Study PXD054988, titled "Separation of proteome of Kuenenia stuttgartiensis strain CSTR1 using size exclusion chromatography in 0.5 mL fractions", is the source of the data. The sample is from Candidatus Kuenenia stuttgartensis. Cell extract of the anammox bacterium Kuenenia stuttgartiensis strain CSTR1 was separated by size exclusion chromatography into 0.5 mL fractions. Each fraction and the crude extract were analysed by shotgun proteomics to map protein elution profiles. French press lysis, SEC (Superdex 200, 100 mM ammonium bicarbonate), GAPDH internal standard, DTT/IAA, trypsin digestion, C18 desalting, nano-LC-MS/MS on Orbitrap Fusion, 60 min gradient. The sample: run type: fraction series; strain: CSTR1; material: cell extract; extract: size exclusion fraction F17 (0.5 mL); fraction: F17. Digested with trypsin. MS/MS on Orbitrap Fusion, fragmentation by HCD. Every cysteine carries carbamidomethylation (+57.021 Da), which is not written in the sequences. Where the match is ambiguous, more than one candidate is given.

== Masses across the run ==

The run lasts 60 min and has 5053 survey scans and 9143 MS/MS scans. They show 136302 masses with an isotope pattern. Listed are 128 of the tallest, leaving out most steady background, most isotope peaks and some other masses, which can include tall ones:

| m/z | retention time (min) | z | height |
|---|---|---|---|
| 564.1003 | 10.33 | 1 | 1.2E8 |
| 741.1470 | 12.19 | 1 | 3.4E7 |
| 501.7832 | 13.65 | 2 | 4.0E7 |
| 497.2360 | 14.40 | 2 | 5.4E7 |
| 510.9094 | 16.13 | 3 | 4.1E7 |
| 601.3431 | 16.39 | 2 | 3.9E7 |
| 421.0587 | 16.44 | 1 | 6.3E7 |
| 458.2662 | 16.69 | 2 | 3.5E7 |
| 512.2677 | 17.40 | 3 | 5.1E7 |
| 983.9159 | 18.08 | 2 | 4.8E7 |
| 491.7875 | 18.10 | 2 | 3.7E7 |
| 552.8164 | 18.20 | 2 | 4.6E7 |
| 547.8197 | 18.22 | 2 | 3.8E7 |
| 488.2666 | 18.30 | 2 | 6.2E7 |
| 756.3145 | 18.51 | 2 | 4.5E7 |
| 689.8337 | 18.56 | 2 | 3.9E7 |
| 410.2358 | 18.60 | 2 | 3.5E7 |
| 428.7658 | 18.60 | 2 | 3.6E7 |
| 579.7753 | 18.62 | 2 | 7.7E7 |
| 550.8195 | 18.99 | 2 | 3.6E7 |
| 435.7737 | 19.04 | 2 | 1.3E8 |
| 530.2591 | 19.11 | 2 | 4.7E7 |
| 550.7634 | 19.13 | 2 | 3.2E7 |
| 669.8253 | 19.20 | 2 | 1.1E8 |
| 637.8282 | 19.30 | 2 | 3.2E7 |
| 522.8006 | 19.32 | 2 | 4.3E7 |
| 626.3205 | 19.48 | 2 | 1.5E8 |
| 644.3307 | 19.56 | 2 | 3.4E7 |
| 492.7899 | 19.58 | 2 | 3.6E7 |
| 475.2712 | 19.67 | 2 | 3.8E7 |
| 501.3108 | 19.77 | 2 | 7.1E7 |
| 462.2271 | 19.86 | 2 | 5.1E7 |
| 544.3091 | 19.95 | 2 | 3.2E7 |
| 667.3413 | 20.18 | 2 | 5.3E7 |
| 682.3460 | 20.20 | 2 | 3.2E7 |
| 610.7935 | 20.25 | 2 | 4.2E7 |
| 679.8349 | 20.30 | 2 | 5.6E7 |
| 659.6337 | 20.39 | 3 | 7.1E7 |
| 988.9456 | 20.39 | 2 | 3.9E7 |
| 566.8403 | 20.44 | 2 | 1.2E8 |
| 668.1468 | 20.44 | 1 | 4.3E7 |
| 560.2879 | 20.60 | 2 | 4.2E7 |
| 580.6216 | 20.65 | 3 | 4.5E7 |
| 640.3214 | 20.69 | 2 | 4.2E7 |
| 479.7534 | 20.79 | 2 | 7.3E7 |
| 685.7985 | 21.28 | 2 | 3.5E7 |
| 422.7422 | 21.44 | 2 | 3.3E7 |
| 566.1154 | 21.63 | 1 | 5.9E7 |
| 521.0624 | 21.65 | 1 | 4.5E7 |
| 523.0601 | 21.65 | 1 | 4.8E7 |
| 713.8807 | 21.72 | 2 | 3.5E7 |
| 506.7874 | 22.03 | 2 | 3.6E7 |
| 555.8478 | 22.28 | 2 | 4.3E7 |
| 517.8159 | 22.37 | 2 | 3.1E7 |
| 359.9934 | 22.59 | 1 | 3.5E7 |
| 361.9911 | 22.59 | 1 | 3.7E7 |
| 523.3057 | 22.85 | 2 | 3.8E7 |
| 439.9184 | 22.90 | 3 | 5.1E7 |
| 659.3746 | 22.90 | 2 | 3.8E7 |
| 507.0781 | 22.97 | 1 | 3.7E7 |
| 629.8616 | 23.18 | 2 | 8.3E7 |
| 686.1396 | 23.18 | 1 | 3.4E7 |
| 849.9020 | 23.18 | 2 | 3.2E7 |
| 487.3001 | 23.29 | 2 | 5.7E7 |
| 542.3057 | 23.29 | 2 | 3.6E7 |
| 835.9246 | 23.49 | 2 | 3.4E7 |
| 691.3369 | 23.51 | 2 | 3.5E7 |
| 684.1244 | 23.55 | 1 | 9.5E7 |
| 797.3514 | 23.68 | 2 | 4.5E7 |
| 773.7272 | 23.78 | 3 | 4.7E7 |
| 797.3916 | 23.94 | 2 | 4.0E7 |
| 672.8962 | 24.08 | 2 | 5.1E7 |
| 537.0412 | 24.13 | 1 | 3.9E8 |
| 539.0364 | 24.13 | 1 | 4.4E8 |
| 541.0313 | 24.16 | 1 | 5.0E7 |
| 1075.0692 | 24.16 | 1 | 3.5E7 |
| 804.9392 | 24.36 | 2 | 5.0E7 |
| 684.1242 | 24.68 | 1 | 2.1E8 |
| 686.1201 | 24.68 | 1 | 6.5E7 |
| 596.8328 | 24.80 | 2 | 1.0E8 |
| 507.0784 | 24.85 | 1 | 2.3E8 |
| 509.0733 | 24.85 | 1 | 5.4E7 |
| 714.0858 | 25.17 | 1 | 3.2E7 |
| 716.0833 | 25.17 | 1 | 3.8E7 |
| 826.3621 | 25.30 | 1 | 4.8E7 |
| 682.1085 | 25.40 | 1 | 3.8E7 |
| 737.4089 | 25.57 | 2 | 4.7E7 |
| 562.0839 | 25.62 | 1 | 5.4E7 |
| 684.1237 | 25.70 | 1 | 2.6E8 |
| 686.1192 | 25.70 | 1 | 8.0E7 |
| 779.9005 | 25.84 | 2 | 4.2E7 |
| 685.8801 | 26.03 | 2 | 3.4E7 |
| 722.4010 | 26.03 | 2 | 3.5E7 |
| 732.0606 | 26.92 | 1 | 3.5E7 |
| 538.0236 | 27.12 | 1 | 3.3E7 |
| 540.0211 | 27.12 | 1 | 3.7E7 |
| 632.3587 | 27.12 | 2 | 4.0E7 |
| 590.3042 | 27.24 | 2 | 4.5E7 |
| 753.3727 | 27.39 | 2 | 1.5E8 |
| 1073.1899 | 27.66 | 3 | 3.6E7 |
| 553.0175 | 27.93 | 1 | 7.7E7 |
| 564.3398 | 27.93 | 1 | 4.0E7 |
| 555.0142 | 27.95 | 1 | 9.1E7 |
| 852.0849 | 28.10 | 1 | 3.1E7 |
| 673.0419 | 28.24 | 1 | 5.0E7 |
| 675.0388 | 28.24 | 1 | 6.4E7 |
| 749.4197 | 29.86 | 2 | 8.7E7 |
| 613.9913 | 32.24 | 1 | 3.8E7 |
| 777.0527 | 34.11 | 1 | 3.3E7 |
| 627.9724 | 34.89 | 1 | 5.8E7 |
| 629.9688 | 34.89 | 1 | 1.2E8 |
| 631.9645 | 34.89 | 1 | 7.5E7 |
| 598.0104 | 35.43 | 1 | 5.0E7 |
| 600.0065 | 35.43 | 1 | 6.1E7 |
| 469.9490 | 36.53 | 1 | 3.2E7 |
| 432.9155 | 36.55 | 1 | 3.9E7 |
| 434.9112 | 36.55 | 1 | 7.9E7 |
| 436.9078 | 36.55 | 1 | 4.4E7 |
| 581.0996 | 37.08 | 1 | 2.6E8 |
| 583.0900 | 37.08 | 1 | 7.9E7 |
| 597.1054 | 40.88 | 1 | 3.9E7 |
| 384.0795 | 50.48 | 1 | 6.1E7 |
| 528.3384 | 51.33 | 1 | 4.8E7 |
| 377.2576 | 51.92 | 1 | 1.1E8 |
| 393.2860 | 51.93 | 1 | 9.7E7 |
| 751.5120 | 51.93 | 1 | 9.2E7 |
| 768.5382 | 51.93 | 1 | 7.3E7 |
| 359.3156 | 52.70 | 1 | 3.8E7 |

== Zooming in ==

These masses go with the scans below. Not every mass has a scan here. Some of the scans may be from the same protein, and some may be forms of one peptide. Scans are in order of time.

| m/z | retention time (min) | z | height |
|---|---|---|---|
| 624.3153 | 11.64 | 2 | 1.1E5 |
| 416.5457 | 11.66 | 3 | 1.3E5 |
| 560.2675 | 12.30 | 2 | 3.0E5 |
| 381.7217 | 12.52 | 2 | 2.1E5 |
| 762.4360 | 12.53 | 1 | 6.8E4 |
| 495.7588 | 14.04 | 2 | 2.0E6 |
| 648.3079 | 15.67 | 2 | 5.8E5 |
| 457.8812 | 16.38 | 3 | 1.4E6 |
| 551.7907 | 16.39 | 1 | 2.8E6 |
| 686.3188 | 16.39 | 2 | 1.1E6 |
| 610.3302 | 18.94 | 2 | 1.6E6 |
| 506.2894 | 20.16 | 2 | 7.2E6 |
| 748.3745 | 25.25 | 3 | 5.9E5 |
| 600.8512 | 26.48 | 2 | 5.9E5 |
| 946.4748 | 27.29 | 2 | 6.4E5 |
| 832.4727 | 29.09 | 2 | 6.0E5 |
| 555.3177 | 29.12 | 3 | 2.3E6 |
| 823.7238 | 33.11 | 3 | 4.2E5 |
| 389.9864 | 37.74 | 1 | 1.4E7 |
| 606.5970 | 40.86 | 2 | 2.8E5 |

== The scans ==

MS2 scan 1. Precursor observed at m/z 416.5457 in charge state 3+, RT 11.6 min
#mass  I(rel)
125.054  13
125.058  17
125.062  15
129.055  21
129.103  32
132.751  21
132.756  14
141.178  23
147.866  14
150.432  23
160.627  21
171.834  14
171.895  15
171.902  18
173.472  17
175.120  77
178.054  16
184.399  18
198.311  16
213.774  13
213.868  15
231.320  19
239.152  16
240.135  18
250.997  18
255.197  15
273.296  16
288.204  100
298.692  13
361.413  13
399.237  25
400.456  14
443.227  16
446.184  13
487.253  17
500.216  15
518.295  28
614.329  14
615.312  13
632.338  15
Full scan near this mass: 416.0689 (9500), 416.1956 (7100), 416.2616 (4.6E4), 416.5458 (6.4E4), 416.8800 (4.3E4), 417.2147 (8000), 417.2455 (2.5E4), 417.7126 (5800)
Ranking:
* KQTEENTEIR 99%
Marked peaks: y1 175.120, b2-H2O 239.152, b2-NH3 240.135, y2 288.204, y3-H2O 399.237, b4 487.253, y4 518.295, y5-H2O 614.329, y5-NH3 615.312, y5 632.338

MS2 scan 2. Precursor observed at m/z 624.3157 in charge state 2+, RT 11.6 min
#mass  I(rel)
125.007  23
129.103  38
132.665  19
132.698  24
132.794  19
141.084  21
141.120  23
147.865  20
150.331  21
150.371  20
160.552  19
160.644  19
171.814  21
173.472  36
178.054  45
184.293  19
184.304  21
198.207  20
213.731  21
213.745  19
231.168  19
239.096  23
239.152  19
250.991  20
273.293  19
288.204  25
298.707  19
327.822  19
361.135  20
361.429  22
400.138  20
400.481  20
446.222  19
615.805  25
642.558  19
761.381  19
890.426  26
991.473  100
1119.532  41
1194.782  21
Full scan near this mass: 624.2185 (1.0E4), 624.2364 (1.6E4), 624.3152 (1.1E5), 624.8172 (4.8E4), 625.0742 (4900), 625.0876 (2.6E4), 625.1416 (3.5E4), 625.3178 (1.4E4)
Ranking:
* KQTEENTEIR 99%
Marked peaks: b2-H2O 239.152, y2 288.204, precursor-NH3^2 615.805, y6 761.381, y7 890.426, y8 991.473, y9 1119.532

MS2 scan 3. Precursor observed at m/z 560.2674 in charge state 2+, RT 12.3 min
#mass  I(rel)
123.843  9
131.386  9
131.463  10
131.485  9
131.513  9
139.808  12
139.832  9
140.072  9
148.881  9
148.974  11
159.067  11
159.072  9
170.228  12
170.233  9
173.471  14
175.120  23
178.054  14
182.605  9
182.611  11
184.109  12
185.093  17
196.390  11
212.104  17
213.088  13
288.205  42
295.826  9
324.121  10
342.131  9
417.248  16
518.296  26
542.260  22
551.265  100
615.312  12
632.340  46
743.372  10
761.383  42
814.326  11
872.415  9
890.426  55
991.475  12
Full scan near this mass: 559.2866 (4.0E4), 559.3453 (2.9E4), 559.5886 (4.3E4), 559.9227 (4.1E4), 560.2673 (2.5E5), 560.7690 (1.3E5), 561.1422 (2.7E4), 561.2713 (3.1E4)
Relative to scan 1, the neutral mass is about 128.10 Da lighter. Shared peaks include scan 1's y1, y2, y4 and y5.
Ranking:
* QTEENTEIR 99%
Marked peaks: y1 175.120, b2-H2O 212.104, b2-NH3 213.088, y2 288.205, b3-NH3 342.131, y3 417.248, y4 518.296, precursor-H2O^2 551.265, y5-NH3 615.312, y5 632.340, y6-H2O 743.372, y6 761.383, b7-H2O 814.326, y7-H2O 872.415, y7 890.426, y8 991.475

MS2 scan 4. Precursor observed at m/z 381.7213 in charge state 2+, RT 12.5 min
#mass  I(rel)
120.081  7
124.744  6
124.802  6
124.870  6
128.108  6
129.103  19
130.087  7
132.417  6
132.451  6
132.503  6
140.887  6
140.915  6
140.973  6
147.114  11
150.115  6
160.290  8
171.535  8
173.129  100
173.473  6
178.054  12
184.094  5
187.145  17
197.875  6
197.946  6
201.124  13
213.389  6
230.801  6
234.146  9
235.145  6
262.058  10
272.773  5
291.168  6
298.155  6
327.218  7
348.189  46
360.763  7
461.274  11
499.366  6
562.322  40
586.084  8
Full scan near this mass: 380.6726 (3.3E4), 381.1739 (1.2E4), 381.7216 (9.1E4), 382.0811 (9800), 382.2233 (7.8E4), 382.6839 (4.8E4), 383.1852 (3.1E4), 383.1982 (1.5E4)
Ranking:
* TVTIGGSK 95%
Marked peaks: y1-H2O 129.103, y1-NH3 130.087, y1 147.114, a2 173.129, b2 201.124, y2 234.146, y3 291.168, y4 348.189, y5 461.274, y6 562.322

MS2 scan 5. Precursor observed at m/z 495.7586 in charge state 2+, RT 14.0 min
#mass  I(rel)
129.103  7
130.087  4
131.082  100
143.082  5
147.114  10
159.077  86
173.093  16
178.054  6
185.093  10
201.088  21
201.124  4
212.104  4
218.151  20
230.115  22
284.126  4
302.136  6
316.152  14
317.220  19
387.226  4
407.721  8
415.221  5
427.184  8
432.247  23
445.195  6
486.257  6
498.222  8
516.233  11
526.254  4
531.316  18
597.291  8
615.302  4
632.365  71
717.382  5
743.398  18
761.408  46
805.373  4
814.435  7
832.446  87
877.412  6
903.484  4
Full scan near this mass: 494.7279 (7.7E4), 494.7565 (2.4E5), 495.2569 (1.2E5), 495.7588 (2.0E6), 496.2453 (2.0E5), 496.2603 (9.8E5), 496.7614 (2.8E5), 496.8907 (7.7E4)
Ranking:
* SAAETVDVAK 99%
Marked peaks: y1-H2O 129.103, y1-NH3 130.087, a2 131.082, internal AA 143.082, y1 147.114, b2 159.077, internal AE-CO 173.093, internal AE 201.088, y2-NH3 201.124, b3-H2O 212.104, y2 218.151, b3 230.115, internal AET-H2O 284.126, internal AET 302.136, internal TVD 316.152, y3 317.220, y8-H2O^2 407.721, y4-NH3 415.221, y4 432.247, internal ETVD 445.195, y5 531.316, y6 632.365, y7-H2O 743.398, y7 761.408, y8-H2O 814.435, y8 832.446, y9 903.484

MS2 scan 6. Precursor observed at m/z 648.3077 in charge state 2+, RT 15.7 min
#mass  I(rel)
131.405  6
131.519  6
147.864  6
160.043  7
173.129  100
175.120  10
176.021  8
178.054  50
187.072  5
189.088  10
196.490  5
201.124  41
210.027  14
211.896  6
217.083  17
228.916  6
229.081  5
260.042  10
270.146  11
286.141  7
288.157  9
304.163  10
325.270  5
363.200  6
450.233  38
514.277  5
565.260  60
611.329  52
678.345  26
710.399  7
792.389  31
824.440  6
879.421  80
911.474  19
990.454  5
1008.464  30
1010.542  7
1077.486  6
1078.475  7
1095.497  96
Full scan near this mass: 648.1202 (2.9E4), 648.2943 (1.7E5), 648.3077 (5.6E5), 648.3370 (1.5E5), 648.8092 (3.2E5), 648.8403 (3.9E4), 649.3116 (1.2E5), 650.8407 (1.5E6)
Ranking:
* SLSESNIDSSTR 99%
Marked peaks: a2 173.129, y1 175.120, internal ST 189.088, b2 201.124, internal SE 217.083, b3-H2O 270.146, b3 288.157, y3 363.200, y4 450.233, y5 565.260, y6 678.345, y7 792.389, y8 879.421, y9-H2O 990.454, y9 1008.464, y10-H2O 1077.486, y10-NH3 1078.475, y10 1095.497

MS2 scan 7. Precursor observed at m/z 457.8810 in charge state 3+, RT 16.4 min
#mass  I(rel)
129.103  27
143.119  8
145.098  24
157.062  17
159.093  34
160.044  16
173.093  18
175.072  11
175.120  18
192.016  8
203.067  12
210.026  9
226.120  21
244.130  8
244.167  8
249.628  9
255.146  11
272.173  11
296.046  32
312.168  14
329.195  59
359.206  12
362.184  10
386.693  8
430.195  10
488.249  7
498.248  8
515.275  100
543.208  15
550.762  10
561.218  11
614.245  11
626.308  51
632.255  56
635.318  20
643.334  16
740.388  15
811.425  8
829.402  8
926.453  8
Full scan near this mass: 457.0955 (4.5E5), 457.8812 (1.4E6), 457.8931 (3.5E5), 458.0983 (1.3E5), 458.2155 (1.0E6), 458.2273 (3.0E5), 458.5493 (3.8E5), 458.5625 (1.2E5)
Ranking:
* SDDKDAPQWGPR 99%
Marked peaks: imm. W 159.093, a2 175.072, y1 175.120, b2 203.067, internal PQ 226.120, internal DK 244.130, y4-NH3^2 249.628, y2-NH3 255.146, y2 272.173, y3-NH3 312.168, y3 329.195, y6-NH3^2 362.184, internal DKDA 430.195, y4-NH3 498.248, y4 515.275, b5-H2O 543.208, b5 561.218, b6-H2O 614.245, y5-NH3 626.308, b6 632.255, y5 643.334, y6 740.388, y7 811.425, y8 926.453

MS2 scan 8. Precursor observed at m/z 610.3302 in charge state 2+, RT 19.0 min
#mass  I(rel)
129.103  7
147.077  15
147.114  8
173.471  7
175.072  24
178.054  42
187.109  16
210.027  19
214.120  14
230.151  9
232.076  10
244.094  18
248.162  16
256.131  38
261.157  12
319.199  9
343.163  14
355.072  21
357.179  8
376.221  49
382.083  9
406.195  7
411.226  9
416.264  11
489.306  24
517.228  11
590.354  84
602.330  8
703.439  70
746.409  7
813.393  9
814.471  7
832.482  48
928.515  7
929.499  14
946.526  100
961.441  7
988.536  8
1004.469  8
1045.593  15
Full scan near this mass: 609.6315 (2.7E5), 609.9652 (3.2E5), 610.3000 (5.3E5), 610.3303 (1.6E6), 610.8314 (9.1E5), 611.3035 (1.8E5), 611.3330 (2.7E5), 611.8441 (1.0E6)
Ranking:
* SSVNEITIGATK 99%
Marked peaks: y1-H2O 129.103, a2 147.077, y1 147.114, b2 175.072, internal SV 187.109, internal VN 214.120, y2-H2O 230.151, internal NE 244.094, y2 248.162, b3-H2O 256.131, y3 319.199, internal VNE 343.163, internal NEI 357.179, y4 376.221, y5 489.306, b5 517.228, y6 590.354, y7 703.439, y8-H2O 814.471, y8 832.482, y9-H2O 928.515, y9-NH3 929.499, y9 946.526, y10 1045.593

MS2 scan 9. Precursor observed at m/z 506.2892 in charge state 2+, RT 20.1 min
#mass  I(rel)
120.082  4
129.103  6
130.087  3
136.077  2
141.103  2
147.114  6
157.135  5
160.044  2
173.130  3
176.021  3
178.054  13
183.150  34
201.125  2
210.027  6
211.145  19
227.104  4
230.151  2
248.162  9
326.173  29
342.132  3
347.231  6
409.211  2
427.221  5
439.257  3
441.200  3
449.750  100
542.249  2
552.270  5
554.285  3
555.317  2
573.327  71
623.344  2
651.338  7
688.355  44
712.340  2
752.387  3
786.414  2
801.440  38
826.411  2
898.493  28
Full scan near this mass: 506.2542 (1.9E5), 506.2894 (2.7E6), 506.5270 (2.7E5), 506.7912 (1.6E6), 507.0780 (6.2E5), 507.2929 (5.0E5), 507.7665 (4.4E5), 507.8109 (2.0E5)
Ranking:
* IPLDPEVTK 99%
Marked peaks: y1-H2O 129.103, y1-NH3 130.087, y1 147.114, internal VT-CO 173.130, a2 183.150, internal VT 201.125, b2 211.145, internal PE 227.104, y2-H2O 230.151, y2 248.162, internal PLD 326.173, internal DPE 342.132, y3 347.231, internal PEVT 427.221, b4 439.257, internal DPEV 441.200, y8^2 449.750, internal PLDPE 552.270, y5-H2O 555.317, y5 573.327, internal PLDPEV 651.338, y6 688.355, y7 801.440, y8 898.493

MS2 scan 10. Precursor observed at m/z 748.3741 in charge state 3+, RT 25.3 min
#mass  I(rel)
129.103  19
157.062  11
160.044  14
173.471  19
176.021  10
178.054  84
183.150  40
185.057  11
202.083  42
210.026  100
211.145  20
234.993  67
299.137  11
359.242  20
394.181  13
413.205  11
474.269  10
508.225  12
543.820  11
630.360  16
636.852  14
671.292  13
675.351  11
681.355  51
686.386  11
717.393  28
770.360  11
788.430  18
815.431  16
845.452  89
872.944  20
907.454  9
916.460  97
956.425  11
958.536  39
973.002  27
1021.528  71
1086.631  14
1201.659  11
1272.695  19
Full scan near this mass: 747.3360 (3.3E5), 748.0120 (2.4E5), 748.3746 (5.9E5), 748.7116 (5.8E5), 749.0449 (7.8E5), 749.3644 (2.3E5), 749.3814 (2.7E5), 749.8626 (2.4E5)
Ranking:
* SNPLSDEEVADKLGASGVDIAR 99%
Marked peaks: internal PL-CO 183.150, b2-NH3 185.057, b2 202.083, internal PL 211.145, b3 299.137, y3 359.242, internal PLSD 413.205, y4 474.269, y11^2 543.820, y6 630.360, y13^2 636.852, internal PLSDEE 671.292, y20^3 681.355, y14^2 686.386, y7 717.393, y8 788.430, y16^2 815.431, y9 845.452, y17^2 872.944, y18-H2O^2 907.454, y18^2 916.460, y10 958.536, y19^2 973.002, y20^2 1021.528, y11 1086.631, y12 1201.659, y13 1272.695

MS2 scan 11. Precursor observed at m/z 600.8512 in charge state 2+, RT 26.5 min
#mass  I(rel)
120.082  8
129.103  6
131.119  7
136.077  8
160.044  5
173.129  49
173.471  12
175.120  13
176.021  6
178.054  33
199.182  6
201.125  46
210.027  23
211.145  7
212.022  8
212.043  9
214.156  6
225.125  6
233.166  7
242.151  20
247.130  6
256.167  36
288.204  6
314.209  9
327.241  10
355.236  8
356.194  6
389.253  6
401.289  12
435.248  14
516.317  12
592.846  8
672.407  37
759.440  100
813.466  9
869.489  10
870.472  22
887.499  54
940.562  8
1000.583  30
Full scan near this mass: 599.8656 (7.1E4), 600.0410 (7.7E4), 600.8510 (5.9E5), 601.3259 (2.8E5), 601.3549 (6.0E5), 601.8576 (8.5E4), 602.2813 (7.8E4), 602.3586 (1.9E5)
Ranking:
* SLLQSGVDIIR 99%
Marked peaks: a2 173.129, y1 175.120, b2 201.125, internal LQ-CO 214.156, internal LQ 242.151, y2 288.204, b3 314.209, internal LLQ 355.236, y3 401.289, y8-H2O^2 435.248, y4 516.317, y6 672.407, y7 759.440, y8-H2O 869.489, y8-NH3 870.472, y8 887.499, y9 1000.583

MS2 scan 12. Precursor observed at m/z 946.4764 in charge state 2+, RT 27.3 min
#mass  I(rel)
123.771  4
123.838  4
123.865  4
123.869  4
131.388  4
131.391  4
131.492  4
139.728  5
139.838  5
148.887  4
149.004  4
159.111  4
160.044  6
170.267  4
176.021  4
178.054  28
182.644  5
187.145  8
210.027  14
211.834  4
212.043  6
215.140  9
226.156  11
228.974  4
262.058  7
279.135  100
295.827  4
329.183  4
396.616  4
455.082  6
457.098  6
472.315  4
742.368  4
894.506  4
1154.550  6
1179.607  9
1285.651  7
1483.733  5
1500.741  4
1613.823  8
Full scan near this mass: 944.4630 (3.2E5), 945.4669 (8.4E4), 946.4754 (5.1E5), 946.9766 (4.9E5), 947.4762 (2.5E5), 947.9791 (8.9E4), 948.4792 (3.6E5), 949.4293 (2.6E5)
Ranking:
* TLNPKPGSVFNDETIPY 80%
Marked peaks: a2 187.145, b2 215.140, internal PK 226.156, y2 279.135, b3 329.183, b14-NH3^2 742.368, b9 894.506, b14 1500.741, b15 1613.823

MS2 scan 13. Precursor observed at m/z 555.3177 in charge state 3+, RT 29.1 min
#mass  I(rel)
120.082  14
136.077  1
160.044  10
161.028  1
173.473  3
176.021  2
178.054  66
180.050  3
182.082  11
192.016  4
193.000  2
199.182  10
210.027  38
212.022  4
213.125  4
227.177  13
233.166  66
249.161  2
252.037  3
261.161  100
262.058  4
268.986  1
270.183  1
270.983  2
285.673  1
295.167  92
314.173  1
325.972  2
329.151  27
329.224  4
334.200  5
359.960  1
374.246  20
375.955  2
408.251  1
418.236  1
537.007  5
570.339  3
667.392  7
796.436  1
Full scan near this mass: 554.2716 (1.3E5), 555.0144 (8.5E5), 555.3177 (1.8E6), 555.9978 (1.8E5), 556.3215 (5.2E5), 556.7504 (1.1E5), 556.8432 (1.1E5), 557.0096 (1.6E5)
Ranking:
* ALEIVQTLEPPGIGAR 90%
Marked peaks: y6^2 285.673, b3 314.173, y7^2 334.200, y6 570.339, y7 667.392, y8 796.436

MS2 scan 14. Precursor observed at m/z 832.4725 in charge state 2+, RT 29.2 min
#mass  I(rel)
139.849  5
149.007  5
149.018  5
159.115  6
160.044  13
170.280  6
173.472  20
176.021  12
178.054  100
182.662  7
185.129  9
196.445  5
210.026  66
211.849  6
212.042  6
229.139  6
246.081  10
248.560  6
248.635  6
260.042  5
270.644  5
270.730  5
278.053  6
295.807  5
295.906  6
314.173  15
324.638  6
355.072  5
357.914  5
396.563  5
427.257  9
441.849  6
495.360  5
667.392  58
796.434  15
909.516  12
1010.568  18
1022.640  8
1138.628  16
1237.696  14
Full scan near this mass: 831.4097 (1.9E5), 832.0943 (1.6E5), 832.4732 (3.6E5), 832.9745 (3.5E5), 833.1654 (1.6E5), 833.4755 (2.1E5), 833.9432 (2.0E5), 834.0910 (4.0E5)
Same neutral mass as scan 13, at another charge and at about the same time. The peaks in common include scan 13's b3, y7 and y8.
Ranking:
* ALEIVQTLEPPGIGAR 99%
Marked peaks: b2 185.129, b3 314.173, b4 427.257, y7 667.392, y8 796.434, y9 909.516, y10 1010.568, y11 1138.628, y12 1237.696

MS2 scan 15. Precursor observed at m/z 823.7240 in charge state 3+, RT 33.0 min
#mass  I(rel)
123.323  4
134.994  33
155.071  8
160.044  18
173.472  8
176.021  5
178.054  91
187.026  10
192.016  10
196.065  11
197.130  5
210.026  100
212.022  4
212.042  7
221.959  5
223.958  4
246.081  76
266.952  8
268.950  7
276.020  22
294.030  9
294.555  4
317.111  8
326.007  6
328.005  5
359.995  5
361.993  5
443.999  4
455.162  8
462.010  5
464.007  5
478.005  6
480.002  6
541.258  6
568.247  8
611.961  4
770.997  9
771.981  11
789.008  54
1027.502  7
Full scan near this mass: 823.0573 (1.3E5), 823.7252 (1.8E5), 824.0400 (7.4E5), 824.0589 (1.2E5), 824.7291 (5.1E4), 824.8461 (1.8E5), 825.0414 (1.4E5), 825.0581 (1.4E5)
Ranking:
* DSNVPVIGVVENMSDLVCPHCK 60%
Marked peaks: b3 317.111, y4 541.258, y18^2 1027.502

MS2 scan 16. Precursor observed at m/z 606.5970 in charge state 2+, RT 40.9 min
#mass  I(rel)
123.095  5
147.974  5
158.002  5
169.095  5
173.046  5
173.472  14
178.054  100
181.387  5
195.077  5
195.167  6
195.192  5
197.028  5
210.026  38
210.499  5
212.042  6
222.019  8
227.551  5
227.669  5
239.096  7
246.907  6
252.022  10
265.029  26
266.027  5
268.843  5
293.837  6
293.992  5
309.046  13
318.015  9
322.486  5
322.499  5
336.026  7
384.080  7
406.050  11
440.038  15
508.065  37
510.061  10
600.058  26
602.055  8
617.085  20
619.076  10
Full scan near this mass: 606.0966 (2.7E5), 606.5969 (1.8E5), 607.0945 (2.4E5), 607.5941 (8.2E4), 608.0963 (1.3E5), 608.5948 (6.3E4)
Ranking: no confident match

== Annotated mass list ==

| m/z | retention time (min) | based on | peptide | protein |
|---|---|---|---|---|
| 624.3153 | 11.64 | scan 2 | KQTEENTEIR | Iron-sulfur cluster carrier protein (A0A2C9CGY8) |
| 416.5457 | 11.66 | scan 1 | KQTEENTEIR | Iron-sulfur cluster carrier protein (A0A2C9CGY8) |
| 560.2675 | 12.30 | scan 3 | QTEENTEIR | Iron-sulfur cluster carrier protein (A0A2C9CGY8) |
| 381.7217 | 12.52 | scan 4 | TVTIGGSK | acsD |
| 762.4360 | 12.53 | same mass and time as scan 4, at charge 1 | TVTIGGSK | acsD |
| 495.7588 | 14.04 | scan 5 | SAAETVDVAK | acsD |
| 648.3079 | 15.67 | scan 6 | SLSESNIDSSTR | rpoN |
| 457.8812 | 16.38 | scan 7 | SDDKDAPQWGPR | acsD |
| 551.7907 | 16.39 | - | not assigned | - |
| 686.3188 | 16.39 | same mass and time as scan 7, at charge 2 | SDDKDAPQWGPR | acsD |
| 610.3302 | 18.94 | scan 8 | SSVNEITIGATK | acsD |
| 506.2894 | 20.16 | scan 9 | IPLDPEVTK | Iron-sulfur cluster carrier protein (A0A2C9CGY8) |
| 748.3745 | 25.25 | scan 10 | SNPLSDEEVADKLGASGVDIAR | rpoN |
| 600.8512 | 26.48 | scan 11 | SLLQSGVDIIR | acsD |
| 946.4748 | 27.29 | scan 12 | TLNPKPGSVFNDETIPY (uncertain) | rpoN, if the peptide is right |
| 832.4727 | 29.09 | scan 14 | ALEIVQTLEPPGIGAR | rpoN |
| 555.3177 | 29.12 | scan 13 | ALEIVQTLEPPGIGAR | rpoN |
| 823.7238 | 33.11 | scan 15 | DSNVPVIGVVENMSDLVCPHCK (uncertain) | Iron-sulfur cluster carrier protein (A0A2C9CGY8), if the peptide is right |
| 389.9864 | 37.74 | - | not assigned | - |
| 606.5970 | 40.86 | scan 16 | not assigned | - |

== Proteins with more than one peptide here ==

- Scans 1, 2, 3 and 9: 3 peptides of Iron-sulfur cluster carrier protein (parA_4, A0A2C9CGY8, Kuenenia stuttgartiensis). These scans cover residues 247-255 and 289-298 of its 317 residues. Scan 15 may belong here too.
- Scans 4, 5, 7, 8 and 11: 5 peptides of Corrinoid/iron-sulfur protein small subunit (acsD, Q1PYX6, Kuenenia stuttgartiensis). These scans cover residues 12-23, 32-39, 113-122, 265-276 and 290-300 of its 318 residues.
- Scans 6, 10, 13 and 14: 3 peptides of Strongly similar to RNA polymerase subunit sigma-54 (rpoN, Q1Q3A8, Kuenenia stuttgartiensis). These scans cover residues 188-203, 314-325 and 443-464 of its 485 residues. Scan 12 may belong here too.